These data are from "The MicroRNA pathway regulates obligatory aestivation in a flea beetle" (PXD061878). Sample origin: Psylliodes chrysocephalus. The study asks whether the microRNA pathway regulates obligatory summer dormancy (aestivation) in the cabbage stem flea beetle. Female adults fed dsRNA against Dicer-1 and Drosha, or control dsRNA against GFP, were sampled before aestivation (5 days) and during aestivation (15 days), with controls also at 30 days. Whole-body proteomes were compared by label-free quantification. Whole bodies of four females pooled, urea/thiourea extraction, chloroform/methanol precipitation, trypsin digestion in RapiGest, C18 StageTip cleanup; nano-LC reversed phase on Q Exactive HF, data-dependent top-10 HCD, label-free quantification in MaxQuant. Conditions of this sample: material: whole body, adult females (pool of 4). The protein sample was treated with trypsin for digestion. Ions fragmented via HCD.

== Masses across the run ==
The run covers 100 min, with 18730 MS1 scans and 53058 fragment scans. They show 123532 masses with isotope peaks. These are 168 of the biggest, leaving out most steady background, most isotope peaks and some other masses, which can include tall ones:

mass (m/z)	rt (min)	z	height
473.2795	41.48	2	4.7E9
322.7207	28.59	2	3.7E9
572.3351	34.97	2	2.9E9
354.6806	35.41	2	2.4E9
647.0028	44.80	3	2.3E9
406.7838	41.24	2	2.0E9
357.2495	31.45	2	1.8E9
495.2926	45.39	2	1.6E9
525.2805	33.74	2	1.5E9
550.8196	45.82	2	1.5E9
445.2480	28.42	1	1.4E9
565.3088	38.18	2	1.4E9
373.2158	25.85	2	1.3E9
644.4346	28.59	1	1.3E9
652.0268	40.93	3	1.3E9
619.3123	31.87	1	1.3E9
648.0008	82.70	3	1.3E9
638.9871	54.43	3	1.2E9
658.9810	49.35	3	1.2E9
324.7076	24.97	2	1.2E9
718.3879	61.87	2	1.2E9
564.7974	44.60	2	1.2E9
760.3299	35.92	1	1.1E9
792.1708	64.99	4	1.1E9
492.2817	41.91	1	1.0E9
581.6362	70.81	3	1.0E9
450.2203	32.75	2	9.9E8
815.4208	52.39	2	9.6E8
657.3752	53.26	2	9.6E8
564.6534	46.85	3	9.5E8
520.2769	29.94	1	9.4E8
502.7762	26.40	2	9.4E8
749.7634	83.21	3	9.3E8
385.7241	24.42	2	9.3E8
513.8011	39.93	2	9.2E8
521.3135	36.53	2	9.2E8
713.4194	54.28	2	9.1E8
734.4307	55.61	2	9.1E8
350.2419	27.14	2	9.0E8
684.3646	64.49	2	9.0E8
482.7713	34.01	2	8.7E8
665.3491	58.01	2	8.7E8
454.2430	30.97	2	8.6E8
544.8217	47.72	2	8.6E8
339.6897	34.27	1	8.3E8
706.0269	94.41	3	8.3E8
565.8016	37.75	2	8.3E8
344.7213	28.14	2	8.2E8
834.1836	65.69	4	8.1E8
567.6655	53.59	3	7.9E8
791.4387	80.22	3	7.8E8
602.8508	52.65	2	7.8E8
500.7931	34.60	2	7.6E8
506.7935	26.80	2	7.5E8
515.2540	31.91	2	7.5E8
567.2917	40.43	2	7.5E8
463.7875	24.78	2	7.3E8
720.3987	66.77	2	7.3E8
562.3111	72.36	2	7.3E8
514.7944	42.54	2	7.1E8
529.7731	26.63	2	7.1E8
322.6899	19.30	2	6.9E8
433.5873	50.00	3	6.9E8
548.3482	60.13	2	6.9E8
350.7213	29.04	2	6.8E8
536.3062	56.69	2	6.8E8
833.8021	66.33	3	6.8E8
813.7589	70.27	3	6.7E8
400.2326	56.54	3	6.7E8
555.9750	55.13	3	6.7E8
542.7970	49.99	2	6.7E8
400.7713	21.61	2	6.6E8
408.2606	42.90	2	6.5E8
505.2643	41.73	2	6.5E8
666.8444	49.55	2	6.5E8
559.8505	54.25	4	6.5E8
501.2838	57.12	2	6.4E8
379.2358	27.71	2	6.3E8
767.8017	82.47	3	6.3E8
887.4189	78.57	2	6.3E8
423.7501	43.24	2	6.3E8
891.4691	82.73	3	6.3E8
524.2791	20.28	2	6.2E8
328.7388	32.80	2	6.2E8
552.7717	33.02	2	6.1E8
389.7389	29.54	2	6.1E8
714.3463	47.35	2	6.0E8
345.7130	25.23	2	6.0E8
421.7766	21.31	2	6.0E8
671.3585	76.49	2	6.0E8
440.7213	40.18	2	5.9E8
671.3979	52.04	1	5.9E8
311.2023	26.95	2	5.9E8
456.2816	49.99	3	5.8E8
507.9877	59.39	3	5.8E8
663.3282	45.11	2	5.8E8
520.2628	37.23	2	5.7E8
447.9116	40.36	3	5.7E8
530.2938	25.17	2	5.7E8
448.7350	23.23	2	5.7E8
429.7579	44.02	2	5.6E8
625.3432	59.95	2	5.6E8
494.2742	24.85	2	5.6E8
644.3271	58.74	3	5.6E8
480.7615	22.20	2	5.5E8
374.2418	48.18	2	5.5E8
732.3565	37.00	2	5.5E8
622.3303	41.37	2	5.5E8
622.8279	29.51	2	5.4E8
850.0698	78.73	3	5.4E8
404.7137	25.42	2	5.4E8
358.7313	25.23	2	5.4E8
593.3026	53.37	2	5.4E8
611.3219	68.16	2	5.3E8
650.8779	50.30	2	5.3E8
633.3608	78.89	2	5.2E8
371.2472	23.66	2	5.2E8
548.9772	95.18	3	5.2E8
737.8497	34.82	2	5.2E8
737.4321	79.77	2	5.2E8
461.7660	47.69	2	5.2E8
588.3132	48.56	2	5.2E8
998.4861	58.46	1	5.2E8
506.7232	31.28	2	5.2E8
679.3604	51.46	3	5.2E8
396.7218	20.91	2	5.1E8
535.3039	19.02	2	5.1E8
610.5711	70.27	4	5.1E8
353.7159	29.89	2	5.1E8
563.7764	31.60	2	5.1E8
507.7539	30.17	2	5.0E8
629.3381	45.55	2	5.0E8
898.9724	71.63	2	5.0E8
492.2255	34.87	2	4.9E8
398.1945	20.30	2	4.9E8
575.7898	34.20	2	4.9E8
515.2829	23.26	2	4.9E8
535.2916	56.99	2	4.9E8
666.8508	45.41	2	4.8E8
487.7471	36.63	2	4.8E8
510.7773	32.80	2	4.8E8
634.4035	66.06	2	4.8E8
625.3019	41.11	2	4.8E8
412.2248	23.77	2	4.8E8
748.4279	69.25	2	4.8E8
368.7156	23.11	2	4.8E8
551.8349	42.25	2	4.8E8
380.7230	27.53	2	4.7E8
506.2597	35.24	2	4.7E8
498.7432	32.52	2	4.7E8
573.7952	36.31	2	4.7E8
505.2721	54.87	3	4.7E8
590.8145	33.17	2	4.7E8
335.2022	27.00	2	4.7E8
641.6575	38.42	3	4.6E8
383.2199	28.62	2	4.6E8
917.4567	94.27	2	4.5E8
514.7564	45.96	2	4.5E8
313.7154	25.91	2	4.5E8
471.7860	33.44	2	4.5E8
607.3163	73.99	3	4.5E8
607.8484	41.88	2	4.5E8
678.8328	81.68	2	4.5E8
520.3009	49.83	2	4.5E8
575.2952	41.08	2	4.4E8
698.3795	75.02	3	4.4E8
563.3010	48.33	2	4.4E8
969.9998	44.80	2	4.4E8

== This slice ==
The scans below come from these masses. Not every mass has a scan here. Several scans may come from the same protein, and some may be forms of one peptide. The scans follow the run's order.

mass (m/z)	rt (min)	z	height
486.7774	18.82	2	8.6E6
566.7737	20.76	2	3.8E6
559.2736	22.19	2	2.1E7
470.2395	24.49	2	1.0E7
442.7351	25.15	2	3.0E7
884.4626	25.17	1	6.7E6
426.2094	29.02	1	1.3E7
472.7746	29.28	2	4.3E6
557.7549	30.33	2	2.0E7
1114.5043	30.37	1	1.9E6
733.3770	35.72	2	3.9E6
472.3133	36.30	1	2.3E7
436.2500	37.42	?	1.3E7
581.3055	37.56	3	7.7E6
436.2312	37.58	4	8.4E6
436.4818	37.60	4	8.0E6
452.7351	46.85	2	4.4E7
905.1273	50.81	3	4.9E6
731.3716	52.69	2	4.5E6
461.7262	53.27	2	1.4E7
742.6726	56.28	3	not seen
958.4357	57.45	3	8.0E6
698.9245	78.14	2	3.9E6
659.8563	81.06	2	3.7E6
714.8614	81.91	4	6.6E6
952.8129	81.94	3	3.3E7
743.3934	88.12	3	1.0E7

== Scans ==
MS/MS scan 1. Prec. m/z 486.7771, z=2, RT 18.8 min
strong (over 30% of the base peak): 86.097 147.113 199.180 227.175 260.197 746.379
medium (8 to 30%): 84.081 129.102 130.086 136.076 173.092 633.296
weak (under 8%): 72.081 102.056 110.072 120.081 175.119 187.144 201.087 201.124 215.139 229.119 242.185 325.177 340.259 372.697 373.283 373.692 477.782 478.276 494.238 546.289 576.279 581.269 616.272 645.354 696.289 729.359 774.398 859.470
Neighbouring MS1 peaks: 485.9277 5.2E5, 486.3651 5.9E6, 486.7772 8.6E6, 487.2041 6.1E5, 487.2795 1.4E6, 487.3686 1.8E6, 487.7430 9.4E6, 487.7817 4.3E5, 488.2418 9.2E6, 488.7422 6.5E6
Interpreted peaks: 147.113 = y1 +K, 576.279 = y5, 633.296 = y6 +G, 746.379 = y7 +L, 373.692 = y7(2+), 859.470 = y8 +L, 227.175 = b2 +IL, 340.259 = b3 +L, 129.102 = y1-H2O, 130.086 = y1-NH3, 616.272 = y6-NH3, 729.359 = y7-NH3, 199.180 = a2, 84.081 = imm(K-NH3), 86.097 = imm(L/I)
Peptide call: ILLGNNNSK
Conf.: 99%
From: ATP synthase subunit a (atp6, A0A3G1GS46)

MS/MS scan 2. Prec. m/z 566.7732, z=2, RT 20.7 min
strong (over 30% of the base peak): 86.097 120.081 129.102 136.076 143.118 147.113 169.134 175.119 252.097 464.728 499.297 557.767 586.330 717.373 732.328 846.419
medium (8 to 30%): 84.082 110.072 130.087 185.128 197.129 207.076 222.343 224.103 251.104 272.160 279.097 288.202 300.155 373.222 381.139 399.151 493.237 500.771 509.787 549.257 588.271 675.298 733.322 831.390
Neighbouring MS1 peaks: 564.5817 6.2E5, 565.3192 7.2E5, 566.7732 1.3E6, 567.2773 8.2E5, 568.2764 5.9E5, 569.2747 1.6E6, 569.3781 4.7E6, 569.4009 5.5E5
Interpreted peaks: 175.119 = y1 +R, 588.271 = y6, 675.298 = y7 +S, 732.328 = y8 +G, 831.390 = y9 +V, 464.728 = y10(2+) +P, 493.237 = y11(2+) +G, 557.767 = prec-H2O(2+), 120.081 = imm(F)
Peptide call: FGPVGSSGGPDR
Conf.: 99%
From: U1-type domain-containing protein (PSYICH_LOCUS7393, A0A9P0G8Z1)

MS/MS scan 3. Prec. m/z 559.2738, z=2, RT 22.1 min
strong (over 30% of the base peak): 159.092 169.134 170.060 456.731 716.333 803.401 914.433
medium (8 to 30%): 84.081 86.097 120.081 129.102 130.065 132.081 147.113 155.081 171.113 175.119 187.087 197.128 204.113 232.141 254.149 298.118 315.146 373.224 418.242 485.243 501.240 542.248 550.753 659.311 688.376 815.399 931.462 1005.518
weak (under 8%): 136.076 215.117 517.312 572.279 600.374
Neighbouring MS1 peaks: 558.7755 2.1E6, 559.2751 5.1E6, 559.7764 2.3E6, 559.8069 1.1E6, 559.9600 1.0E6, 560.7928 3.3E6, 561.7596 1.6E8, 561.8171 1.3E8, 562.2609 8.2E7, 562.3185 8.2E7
Interpreted peaks: 175.119 = y1 +R, 501.240 = y5, 572.279 = y6 +A, 659.311 = y7 +S, 716.333 = y8 +G, 815.399 = y9 +V, 456.731 = y10(2+) +P, 485.243 = y11(2+) +G, 187.087 = b2-H2O, 254.149 = int GPV, 120.081 = imm(F)
Peptide call: FGPVGSAGGPDR with an M+1 precursor
Conf.: 99%
From: U1-type domain-containing protein (PSYICH_LOCUS7393, A0A9P0G8Z1)

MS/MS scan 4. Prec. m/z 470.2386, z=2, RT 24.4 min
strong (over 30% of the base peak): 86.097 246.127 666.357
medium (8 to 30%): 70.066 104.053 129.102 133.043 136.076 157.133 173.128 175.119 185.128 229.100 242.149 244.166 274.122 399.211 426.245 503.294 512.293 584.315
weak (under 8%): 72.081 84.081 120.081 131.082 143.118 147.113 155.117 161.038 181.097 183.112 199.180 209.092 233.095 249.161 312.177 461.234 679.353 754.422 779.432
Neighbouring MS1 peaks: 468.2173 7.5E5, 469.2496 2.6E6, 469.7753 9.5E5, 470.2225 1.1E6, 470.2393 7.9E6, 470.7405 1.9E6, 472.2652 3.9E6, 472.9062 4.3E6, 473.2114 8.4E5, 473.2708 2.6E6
Interpreted peaks: 175.119 = y1 +R, 503.294 = y4 +SLQ, 666.357 = y5 +Y, 274.122 = b2 +C[Carbamidomethyl]I, 133.043 = a1, 246.127 = a2, 461.234 = prec-H2O(2+), 242.149 = int LQ, 86.097 = imm(L/I), 136.076 = imm(Y)
Peptide call: C[Carbamidomethyl]IYSLQR
Conf.: 98%
From: Glycogen [starch] synthase (PSYICH_LOCUS8756, A0A9P0GFC7)

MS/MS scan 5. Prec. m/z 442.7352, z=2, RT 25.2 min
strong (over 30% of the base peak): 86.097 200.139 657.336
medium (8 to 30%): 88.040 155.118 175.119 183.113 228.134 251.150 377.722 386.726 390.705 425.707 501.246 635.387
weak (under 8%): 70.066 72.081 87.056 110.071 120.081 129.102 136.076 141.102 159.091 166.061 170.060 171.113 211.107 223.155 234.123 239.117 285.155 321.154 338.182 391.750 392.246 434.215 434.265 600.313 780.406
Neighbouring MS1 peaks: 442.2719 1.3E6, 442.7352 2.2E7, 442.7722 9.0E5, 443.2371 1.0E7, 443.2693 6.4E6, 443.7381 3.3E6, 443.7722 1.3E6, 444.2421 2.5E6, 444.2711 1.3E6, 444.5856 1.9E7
Interpreted peaks: 175.119 = y1 +R, 338.182 = y2 +Y, 501.246 = y3 +Y, 600.313 = y4 +V, 657.336 = y5 +G, 228.134 = b2 +NL, 285.155 = b3 +G, 321.154 = y2-NH3, 211.107 = b2-NH3, 87.056 = a1, 200.139 = a2, 171.113 = int LG, 72.081 = imm(V), 86.097 = imm(L/I), 136.076 = imm(Y)
Peptide call: NLGVYYR
Conf.: 99%
From: Glycogen [starch] synthase (PSYICH_LOCUS8756, A0A9P0GFC7)

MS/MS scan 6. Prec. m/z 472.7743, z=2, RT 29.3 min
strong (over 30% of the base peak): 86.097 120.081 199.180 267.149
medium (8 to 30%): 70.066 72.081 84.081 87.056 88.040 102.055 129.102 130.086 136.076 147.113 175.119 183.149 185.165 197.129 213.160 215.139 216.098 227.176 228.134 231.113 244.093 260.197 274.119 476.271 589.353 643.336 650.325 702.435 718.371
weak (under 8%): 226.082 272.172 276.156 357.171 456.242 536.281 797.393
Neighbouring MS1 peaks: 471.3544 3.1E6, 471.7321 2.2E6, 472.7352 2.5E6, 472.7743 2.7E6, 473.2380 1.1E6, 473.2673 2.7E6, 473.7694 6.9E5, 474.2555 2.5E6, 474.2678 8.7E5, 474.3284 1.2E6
Interpreted peaks: 175.119 = y1 +R, 718.371 = y6, 227.176 = b2 +LL, 199.180 = a2, 86.097 = imm(L/I), 102.055 = imm(E)
Peptide call: LLTALEER
Conf.: 75%
From: U1-type domain-containing protein (PSYICH_LOCUS7393, A0A9P0G8Z1), if the peptide is right

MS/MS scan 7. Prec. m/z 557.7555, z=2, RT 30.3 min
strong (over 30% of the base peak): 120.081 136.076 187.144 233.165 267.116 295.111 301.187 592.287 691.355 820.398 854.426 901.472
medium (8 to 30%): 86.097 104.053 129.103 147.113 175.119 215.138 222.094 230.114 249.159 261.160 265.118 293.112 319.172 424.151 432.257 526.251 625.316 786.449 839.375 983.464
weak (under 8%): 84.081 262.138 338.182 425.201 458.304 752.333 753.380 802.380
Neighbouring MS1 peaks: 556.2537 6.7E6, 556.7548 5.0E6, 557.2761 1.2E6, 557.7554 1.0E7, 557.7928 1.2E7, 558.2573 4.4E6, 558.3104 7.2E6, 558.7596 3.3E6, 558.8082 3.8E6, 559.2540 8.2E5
Interpreted peaks: 175.119 = y1 +R, 319.172 = y3 +SG, 432.257 = y4 +L, 592.287 = y5 +C[Carbamidomethyl], 691.355 = y6 +V, 820.398 = y7 +E, 983.464 = y8 +Y, 295.111 = b2 +MY, 424.151 = b3 +E, 802.380 = y7-H2O, 267.116 = a2, 265.118 = int YE-CO, 293.112 = int YE, 86.097 = imm(L/I), 104.053 = imm(M), 136.076 = imm(Y)
Peptide call: MYEVC[Carbamidomethyl]LSGR
Conf.: 99%
From: Glycogen [starch] synthase (PSYICH_LOCUS8756, A0A9P0GFC7)
Likely co-fragmented peptide: FLTQVTYDK/2 at m/z 557.79, with 147.113 = y1, 261.160 = b2, 262.138 = y2, 425.201 = y3, 526.251 = y4, 625.316 = y5, 753.380 = y6, 854.426 = y7

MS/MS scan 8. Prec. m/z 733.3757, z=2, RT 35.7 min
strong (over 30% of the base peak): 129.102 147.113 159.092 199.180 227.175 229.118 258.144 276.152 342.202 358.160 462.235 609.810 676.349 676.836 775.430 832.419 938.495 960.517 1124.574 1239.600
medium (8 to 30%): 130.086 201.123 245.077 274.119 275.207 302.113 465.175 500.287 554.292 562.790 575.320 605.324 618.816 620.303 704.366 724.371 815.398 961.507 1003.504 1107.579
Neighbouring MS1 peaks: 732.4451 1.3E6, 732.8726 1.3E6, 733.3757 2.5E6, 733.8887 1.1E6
Interpreted peaks: 147.113 = y1 +K, 276.152 = y2 +E, 462.235 = y3 +W, 575.320 = y4 +L, 704.366 = y5 +E, 832.419 = y6 +Q, 960.517 = y7 +K, 1107.579 = y8 +F, 554.292 = y8(2+), 618.816 = y9(2+) +E, 229.118 = b2 +LD, 358.160 = b3 +E, 1003.504 = b8, 129.102 = y1-H2O, 130.086 = y1-NH3, 258.144 = y2-H2O, 815.398 = y6-NH3, 609.810 = y9-H2O(2+), 201.123 = a2, 245.077 = int DE, 159.092 = imm(W)
Peptide call: LDEFKQELWEK with an M+1 precursor
Conf.: 99%
From: Glycogen [starch] synthase (PSYICH_LOCUS8756, A0A9P0GFC7)

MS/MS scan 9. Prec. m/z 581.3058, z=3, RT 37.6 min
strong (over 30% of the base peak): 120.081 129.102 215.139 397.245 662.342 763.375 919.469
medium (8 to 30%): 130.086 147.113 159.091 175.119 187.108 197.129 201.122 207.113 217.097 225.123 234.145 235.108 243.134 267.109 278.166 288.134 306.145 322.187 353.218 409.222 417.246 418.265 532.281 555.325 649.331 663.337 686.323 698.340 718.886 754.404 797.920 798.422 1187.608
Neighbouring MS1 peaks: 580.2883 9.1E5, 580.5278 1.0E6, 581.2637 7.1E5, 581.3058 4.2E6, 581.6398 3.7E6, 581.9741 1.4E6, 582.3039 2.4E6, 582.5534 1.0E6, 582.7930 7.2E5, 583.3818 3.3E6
Interpreted peaks: 147.113 = y1 +K, 234.145 = y2 +S, 418.265 = y4 +AL, 555.325 = y5 +H, 278.166 = y5(2+), 662.342 = y11(2+), 718.886 = y12(2+) +L, 754.404 = y13(2+) +A, 797.920 = y14(2+) +S, 532.281 = y14(3+), 235.108 = b2 +FS, 306.145 = b3 +A, 698.340 = b12(2+), 129.102 = y1-H2O, 130.086 = y1-NH3, 201.122 = y4-NH3(2+), 217.097 = b2-H2O, 288.134 = b3-H2O, 207.113 = a2, 267.109 = int HE, 322.187 = int ALH, 409.222 = int SALH, 120.081 = imm(F), 798.422 = y14(2+) 13C
Peptide call: FSALHEFQNLHALSK
Conf.: 99%
From: Glycogen [starch] synthase (PSYICH_LOCUS8756, A0A9P0GFC7)

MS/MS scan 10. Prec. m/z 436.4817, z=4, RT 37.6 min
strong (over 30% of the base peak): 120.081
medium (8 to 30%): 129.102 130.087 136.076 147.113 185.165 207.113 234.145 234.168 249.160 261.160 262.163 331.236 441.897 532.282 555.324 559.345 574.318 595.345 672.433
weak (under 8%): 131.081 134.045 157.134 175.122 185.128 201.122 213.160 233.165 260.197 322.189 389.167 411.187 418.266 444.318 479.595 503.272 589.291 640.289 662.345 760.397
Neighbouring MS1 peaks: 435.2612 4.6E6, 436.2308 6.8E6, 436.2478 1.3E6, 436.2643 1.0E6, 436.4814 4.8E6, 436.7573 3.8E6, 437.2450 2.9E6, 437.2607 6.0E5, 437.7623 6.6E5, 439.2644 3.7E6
Interpreted peaks: 147.113 = y1 +K, 234.145 = y2 +S, 418.266 = y4 +AL, 555.324 = y5 +H, 662.345 = y11(2+), 441.897 = y11(3+), 479.595 = y12(3+) +L, 503.272 = y13(3+) +A, 532.282 = y14(3+) +S, 129.102 = y1-H2O, 130.087 = y1-NH3, 201.122 = y4-NH3(2+), 207.113 = a2, 157.134 = int AL-CO, 185.128 = int AL, 322.189 = int ALH, 120.081 = imm(F)
Peptide call: FSALHEFQNLHALSK with an M+1 precursor
Conf.: 99%
From: Glycogen [starch] synthase (PSYICH_LOCUS8756, A0A9P0GFC7)

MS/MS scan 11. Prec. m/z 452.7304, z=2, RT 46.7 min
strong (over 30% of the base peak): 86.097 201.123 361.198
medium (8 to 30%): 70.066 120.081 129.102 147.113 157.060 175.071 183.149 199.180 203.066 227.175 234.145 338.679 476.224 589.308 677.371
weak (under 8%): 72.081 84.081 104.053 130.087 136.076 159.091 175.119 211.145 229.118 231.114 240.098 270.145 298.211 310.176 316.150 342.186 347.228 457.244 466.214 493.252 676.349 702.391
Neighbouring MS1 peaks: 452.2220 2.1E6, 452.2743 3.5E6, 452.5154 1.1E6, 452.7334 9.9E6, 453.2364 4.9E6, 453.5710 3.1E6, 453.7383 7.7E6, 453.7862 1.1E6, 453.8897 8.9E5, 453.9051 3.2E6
Interpreted peaks: 175.119 = y1 +R, 361.198 = y2 +W, 476.224 = y3 +D, 589.308 = y4 +L, 702.391 = y5 +L, 203.066 = b2 +SD, 316.150 = b3 +L, 175.071 = a2, 199.180 = int LL-CO, 201.123 = int DL-CO, 227.175 = int LL, 229.118 = int DL, 86.097 = imm(L/I), 159.091 = imm(W)
Peptide call: SDLLDWR
Conf.: 98%
From: Glycogen [starch] synthase (PSYICH_LOCUS8756, A0A9P0GFC7)

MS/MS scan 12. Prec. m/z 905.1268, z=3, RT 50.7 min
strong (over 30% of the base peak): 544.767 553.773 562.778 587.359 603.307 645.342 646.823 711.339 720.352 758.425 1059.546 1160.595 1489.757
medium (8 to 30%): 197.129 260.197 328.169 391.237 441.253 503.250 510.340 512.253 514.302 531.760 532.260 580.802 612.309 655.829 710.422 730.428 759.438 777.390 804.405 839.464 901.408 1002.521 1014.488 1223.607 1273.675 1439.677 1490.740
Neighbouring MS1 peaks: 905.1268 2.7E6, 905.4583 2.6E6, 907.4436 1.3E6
Interpreted peaks: 260.197 = y2 +LK, 510.340 = y4 +HL, 710.422 = y6 +AE, 839.464 = y7 +E, 1002.521 = y8 +Y, 1059.546 = y9 +G, 1160.595 = y10 +T, 580.802 = y10(2+), 1273.675 = y11 +I, 1489.757 = y13 +SE, 512.253 = b10(2+), 562.778 = b11(2+) +T, 1223.607 = b12 +V, 612.309 = b12(2+), 655.829 = b13(2+) +S, 1439.677 = b14 +E, 720.352 = b14(2+), 503.250 = b10-H2O(2+), 553.773 = b11-H2O(2+), 603.307 = b12-H2O(2+), 646.823 = b13-H2O(2+), 711.339 = b14-H2O(2+)
Peptide call: AASHLAHSFTTVSEITGYEAEHLLK with an M+1 precursor
Conf.: 99%
From: Glycogen [starch] synthase (PSYICH_LOCUS8756, A0A9P0GFC7)

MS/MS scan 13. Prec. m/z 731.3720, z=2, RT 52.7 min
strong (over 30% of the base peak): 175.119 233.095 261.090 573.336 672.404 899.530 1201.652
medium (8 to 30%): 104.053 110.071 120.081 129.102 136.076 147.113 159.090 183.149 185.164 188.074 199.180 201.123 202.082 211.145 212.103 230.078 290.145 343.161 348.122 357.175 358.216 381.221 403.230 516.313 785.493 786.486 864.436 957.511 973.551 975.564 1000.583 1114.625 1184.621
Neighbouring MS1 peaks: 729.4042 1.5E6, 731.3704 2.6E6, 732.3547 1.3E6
Interpreted peaks: 175.119 = y1 +R, 290.145 = y2 +D, 403.230 = y3 +L, 516.313 = y4 +L, 573.336 = y5 +G, 672.404 = y6 +V, 785.493 = y7 +L, 899.530 = y8 +N, 1000.583 = y9 +T, 1114.625 = y10 +N, 1201.652 = y11 +S, 261.090 = b2 +ME, 348.122 = b3 +S, 1184.621 = y11-NH3, 233.095 = a2, 202.082 = int SN, 104.053 = imm(M)
Peptide call: MESNTNLVGLLDR
Conf.: 99%
From: Glycogen [starch] synthase (PSYICH_LOCUS8756, A0A9P0GFC7)

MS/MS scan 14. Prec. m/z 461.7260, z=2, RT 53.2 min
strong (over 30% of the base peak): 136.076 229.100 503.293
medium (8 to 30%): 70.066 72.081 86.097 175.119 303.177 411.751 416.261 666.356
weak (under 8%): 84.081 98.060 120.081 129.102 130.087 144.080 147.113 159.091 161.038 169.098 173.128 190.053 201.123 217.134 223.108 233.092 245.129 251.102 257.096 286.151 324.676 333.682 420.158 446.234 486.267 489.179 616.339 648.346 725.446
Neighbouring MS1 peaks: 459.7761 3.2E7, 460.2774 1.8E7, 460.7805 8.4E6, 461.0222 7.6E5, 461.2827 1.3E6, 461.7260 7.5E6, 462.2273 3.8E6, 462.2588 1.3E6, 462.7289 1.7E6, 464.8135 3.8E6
Against scan 4, this peptide measures about 17.03 Da lighter. The peaks in common include scan 4's y1, y4 and y5. Shifted by that mass: that scan's b2 to 257.096.
Interpreted peaks: 175.119 = y1 +R, 303.177 = y2 +Q, 416.261 = y3 +L, 503.293 = y4 +S, 666.356 = y5 +Y, 333.682 = y5(2+), 257.096 = b2 +C[Pyro-carbamidomethyl]I, 420.158 = b3 +Y, 286.151 = y2-NH3, 486.267 = y4-NH3, 648.346 = y5-H2O, 324.676 = y5-H2O(2+), 489.179 = b4-H2O, 229.100 = a2, 173.128 = int SL-CO, 201.123 = int SL, 223.108 = int YS-CO, 233.092 = int YS-H2O, 251.102 = int YS, 86.097 = imm(L/I), 136.076 = imm(Y)
Peptide call: C[Pyro-carbamidomethyl]IYSLQR
Conf.: 75%
From: Glycogen [starch] synthase (PSYICH_LOCUS8756, A0A9P0GFC7), if the peptide is right

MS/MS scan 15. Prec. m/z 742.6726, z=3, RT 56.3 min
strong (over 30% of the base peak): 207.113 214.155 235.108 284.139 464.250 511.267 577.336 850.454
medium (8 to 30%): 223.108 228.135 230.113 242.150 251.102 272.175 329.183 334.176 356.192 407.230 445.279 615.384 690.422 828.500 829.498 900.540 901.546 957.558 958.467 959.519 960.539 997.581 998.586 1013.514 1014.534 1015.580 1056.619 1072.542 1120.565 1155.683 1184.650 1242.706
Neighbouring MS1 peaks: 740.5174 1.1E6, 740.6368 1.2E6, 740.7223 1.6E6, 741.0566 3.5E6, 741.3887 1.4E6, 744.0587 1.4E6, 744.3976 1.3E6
Interpreted peaks: 407.230 = y3 +PYK, 464.250 = y4 +G, 577.336 = y5 +I, 690.422 = y6 +L, 850.454 = y7 +C[Carbamidomethyl], 1013.514 = y8 +Y, 235.108 = b2 +AY, 334.176 = b3 +V, 207.113 = a2
Peptide call: AYVSTEEMGDQYC[Carbamidomethyl]LIGPYK with an M+2 precursor
Conf.: 90%
From: Glycogen [starch] synthase (PSYICH_LOCUS8756, A0A9P0GFC7)

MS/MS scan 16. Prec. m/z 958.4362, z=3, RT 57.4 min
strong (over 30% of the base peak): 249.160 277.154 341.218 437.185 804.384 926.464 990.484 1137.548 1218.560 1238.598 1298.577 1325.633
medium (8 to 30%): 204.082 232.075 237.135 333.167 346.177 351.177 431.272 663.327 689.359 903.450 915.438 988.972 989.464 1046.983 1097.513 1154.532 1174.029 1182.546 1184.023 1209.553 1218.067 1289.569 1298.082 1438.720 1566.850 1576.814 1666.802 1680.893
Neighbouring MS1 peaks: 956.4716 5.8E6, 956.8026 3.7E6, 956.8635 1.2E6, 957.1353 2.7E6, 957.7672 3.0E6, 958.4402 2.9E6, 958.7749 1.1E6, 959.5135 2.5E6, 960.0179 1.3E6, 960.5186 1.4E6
Interpreted peaks: 431.272 = y4, 689.359 = y6 +EE, 804.384 = y7 +D, 903.450 = y8 +V, 990.484 = y9 +S, 1137.548 = y10 +F, 1238.598 = y11 +T, 1325.633 = y12 +S, 663.327 = y12(2+), 1438.720 = y13 +L, 1666.802 = y15 +NN, 915.438 = y16(2+) +Y, 988.972 = y17(2+) +F, 1182.546 = y21(2+), 1218.067 = y22(2+) +A, 1298.082 = y23(2+) +C[Carbamidomethyl], 277.154 = b2 +YL, 437.185 = b3 +C[Carbamidomethyl], 1174.029 = y21-NH3(2+), 1209.553 = y22-NH3(2+), 1289.569 = y23-NH3(2+), 249.160 = a2, 204.082 = int C[Carbamidomethyl]A-CO, 232.075 = int C[Carbamidomethyl]A, 1218.560 = y22(2+) 13C, 1298.577 = y23(2+) 13C
Peptide call: YLC[Carbamidomethyl]AGNTDFYNNLSTFSVDEEAGKR with an M+2 precursor
Conf.: 95%
From: Glycogen [starch] synthase (PSYICH_LOCUS8756, A0A9P0GFC7)

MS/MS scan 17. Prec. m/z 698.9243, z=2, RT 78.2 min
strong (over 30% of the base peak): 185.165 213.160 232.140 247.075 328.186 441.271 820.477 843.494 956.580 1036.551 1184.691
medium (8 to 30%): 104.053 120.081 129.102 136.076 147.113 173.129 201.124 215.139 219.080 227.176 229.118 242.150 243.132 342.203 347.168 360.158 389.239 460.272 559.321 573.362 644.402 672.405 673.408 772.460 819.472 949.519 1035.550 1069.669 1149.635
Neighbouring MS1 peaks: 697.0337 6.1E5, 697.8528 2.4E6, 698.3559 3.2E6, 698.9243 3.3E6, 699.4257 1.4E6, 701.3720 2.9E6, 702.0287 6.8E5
Interpreted peaks: 147.113 = y1 +K, 389.239 = y3 +LE, 460.272 = y4 +A, 573.362 = y5 +L, 644.402 = y6 +A, 772.460 = y7 +Q, 843.494 = y8 +A, 956.580 = y9 +L, 1069.669 = y10 +L, 1184.691 = y11 +D, 213.160 = b2 +VI, 328.186 = b3 +D, 441.271 = b4 +L, 129.102 = y1-H2O, 185.165 = a2, 201.124 = int ID-CO, 215.139 = int LE-CO, 227.176 = int LL, 229.118 = int ID, 243.132 = int LE, 342.203 = int IDL
Peptide call: VIDLLAQALALEK
Conf.: 99%
From: U1-type domain-containing protein (PSYICH_LOCUS7393, A0A9P0G8Z1)
Likely co-fragmented peptide: MDISEFLVLDGR/2 at m/z 697.86, with 232.140 = y2, 247.075 = b2, 347.168 = y3, 360.158 = b3, 559.321 = y5, 672.405 = y6, 819.472 = y7, 1035.550 = y9

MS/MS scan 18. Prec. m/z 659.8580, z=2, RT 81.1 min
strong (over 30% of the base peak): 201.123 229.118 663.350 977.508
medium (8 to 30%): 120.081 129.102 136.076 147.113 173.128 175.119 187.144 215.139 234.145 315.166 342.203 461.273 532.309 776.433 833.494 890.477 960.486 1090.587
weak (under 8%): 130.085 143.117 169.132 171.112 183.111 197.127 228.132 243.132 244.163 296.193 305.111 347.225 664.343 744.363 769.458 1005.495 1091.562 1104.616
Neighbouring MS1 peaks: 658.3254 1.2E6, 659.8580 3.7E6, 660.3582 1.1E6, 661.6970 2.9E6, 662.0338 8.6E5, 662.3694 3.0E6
Interpreted peaks: 147.113 = y1 +K, 234.145 = y2 +S, 347.225 = y3 +I, 461.273 = y4 +N, 532.309 = y5 +A, 663.350 = y6 +M, 776.433 = y7 +L, 890.477 = y8 +N, 977.508 = y9 +S, 1090.587 = y10 +I, 229.118 = b2 +DL, 342.203 = b3 +I, 129.102 = y1-H2O, 130.085 = y1-NH3, 960.486 = y9-NH3, 201.123 = a2, 228.132 = int NL, 315.166 = int ISN
Peptide call: DLISNLMANISK
Conf.: 99%
From: U1-type domain-containing protein (PSYICH_LOCUS7393, A0A9P0G8Z1)

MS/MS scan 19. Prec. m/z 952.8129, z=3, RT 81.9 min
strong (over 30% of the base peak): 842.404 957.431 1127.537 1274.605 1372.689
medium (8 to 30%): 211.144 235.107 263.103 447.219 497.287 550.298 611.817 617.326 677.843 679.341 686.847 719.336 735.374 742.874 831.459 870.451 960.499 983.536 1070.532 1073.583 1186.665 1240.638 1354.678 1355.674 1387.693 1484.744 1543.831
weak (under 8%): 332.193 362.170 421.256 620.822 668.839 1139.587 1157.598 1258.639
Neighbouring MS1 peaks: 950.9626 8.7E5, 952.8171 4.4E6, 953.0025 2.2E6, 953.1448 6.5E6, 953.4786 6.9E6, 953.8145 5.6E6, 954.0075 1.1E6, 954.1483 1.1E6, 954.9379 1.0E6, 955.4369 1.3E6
Interpreted peaks: 421.256 = y3 +FVR, 550.298 = y4 +E, 679.341 = y5 +E, 842.404 = y6 +Y, 957.431 = y7 +D, 1127.537 = y9 +GL, 1274.605 = y10 +F, 1387.693 = y11 +L, 1484.744 = y12 +P, 742.874 = y12(2+), 497.287 = b4, 870.451 = b7 +PEF, 983.536 = b8 +L, 1157.598 = b10 +SS, 1258.639 = b11 +T, 1372.689 = b12 +N, 686.847 = b12(2+), 735.374 = b13(2+) +P, 1139.587 = b10-H2O, 1240.638 = b11-H2O, 620.822 = b11-H2O(2+), 1354.678 = b12-H2O, 1355.674 = b12-NH3, 677.843 = b12-H2O(2+), 211.144 = int PL
Peptide call: IVFHPEFLSSTNPLFGLDYEEFVR
Conf.: 99%
From: Glycogen [starch] synthase (PSYICH_LOCUS8756, A0A9P0GFC7)

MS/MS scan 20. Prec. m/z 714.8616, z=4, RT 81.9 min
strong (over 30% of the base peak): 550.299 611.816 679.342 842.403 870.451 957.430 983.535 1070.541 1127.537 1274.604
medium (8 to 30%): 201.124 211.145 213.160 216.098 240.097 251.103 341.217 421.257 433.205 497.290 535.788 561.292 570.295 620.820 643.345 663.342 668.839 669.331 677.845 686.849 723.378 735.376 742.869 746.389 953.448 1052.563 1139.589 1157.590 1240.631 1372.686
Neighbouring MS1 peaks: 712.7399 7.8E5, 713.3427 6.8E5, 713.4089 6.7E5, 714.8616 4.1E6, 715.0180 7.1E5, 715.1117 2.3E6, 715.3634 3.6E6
The same neutral mass as scan 19, at another charge and at about the same time. Shared peaks include scan 19's y3, y4, y5, y6, y7, y9, y10 and y12(2+).
Interpreted peaks: 421.257 = y3 +FVR, 550.299 = y4 +E, 679.342 = y5 +E, 842.403 = y6 +Y, 957.430 = y7 +D, 1127.537 = y9 +GL, 1274.604 = y10 +F, 742.869 = y12(2+) +PL, 213.160 = b2 +IV, 497.290 = b4 +FH, 723.378 = b6 +PE, 870.451 = b7 +F, 983.535 = b8 +L, 535.788 = b9(2+) +S, 1157.590 = b10 +S, 1372.686 = b12 +TN, 686.849 = b12(2+), 735.376 = b13(2+) +P, 1052.563 = b9-H2O, 1139.589 = b10-H2O, 570.295 = b10-H2O(2+), 1240.631 = b11-H2O, 620.820 = b11-H2O(2+), 677.845 = b12-H2O(2+), 201.124 = int LS, 211.145 = int PL, 216.098 = int TN, 433.205 = int FGLD, 643.345 = int PLFGLD
Peptide call: IVFHPEFLSSTNPLFGLDYEEFVR
Conf.: 99%
From: Glycogen [starch] synthase (PSYICH_LOCUS8756, A0A9P0GFC7)

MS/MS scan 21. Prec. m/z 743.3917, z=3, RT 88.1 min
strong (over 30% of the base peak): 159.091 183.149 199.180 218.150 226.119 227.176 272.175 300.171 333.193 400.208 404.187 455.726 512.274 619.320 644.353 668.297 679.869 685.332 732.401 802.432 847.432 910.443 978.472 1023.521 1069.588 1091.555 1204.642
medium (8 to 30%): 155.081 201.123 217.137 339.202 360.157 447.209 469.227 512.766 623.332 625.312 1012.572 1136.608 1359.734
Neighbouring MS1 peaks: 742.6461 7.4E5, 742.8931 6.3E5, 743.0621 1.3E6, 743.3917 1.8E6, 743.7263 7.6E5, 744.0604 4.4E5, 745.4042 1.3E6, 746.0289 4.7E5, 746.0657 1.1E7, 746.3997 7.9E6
Interpreted peaks: 333.193 = y2 +WK, 619.320 = y6, 732.401 = y7 +I, 847.432 = y8 +D, 978.472 = y9 +M, 1091.555 = y10 +L, 1204.642 = y11 +I, 300.171 = b2 +WL, 685.332 = b6, 910.443 = b8 +PQ, 1023.521 = b9 +I, 1136.608 = b10 +I, 668.297 = b6-NH3, 272.175 = a2, 199.180 = int II-CO, 226.119 = int PQ, 227.176 = int II, 339.202 = int PQI, 360.157 = int LMD, 159.091 = imm(W)
Peptide call: WLVDGNPQIILMDIGSAAWK with an M+1 precursor
Conf.: 99%
From: Glycogen [starch] synthase (PSYICH_LOCUS8756, A0A9P0GFC7)

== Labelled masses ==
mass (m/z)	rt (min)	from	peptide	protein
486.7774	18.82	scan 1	ILLGNNNSK	atp6
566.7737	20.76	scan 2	FGPVGSSGGPDR	U1-type domain-containing protein (A0A9P0G8Z1)
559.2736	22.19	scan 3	FGPVGSAGGPDR with an M+1 precursor	U1-type domain-containing protein (A0A9P0G8Z1)
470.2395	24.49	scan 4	C[Carbamidomethyl]IYSLQR	Glycogen [starch] synthase (A0A9P0GFC7)
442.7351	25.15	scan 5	NLGVYYR	Glycogen [starch] synthase (A0A9P0GFC7)
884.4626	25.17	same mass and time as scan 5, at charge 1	NLGVYYR	Glycogen [starch] synthase (A0A9P0GFC7)
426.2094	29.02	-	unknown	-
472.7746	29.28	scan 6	LLTALEER (uncertain)	U1-type domain-containing protein (A0A9P0G8Z1), if the peptide is right
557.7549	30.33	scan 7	MYEVC[Carbamidomethyl]LSGR	Glycogen [starch] synthase (A0A9P0GFC7)
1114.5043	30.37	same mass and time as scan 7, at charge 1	MYEVC[Carbamidomethyl]LSGR	Glycogen [starch] synthase (A0A9P0GFC7)
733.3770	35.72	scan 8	LDEFKQELWEK with an M+1 precursor	Glycogen [starch] synthase (A0A9P0GFC7)
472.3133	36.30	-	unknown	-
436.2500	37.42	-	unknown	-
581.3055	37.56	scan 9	FSALHEFQNLHALSK	Glycogen [starch] synthase (A0A9P0GFC7)
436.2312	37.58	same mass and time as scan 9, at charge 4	FSALHEFQNLHALSK	Glycogen [starch] synthase (A0A9P0GFC7)
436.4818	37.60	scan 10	FSALHEFQNLHALSK with an M+1 precursor	Glycogen [starch] synthase (A0A9P0GFC7)
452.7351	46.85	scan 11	SDLLDWR	Glycogen [starch] synthase (A0A9P0GFC7)
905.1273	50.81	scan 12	AASHLAHSFTTVSEITGYEAEHLLK with an M+1 precursor	Glycogen [starch] synthase (A0A9P0GFC7)
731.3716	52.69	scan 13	MESNTNLVGLLDR	Glycogen [starch] synthase (A0A9P0GFC7)
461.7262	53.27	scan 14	C[Pyro-carbamidomethyl]IYSLQR (uncertain)	Glycogen [starch] synthase (A0A9P0GFC7), if the peptide is right
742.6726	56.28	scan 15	AYVSTEEMGDQYC[Carbamidomethyl]LIGPYK with an M+2 precursor	Glycogen [starch] synthase (A0A9P0GFC7)
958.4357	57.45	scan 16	YLC[Carbamidomethyl]AGNTDFYNNLSTFSVDEEAGKR with an M+2 precursor	Glycogen [starch] synthase (A0A9P0GFC7)
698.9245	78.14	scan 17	VIDLLAQALALEK	U1-type domain-containing protein (A0A9P0G8Z1)
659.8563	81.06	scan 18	DLISNLMANISK	U1-type domain-containing protein (A0A9P0G8Z1)
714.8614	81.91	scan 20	IVFHPEFLSSTNPLFGLDYEEFVR	Glycogen [starch] synthase (A0A9P0GFC7)
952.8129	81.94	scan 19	IVFHPEFLSSTNPLFGLDYEEFVR	Glycogen [starch] synthase (A0A9P0GFC7)
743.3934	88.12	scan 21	WLVDGNPQIILMDIGSAAWK with an M+1 precursor	Glycogen [starch] synthase (A0A9P0GFC7)

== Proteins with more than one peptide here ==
- Scans 2, 3, 17 and 18: 4 peptides of U1-type domain-containing protein (PSYICH_LOCUS7393, A0A9P0G8Z1). These scans cover residues 891-903, 1265-1276 and 1570-1593 of its 1768 residues. Scan 6 may belong here too.
- Scans 4, 5, 7, 8, 9, 10, 11, 12, 13, 15, 16, 19, 20 and 21: 12 peptides of Glycogen [starch] synthase (PSYICH_LOCUS8756, A0A9P0GFC7). These scans cover residues 13-25, 58-76, 113-143, 224-248, 259-283, 299-313, 416-424, 443-449, 487-510 and 605-618 of its 690 residues. Scan 14 may belong here too.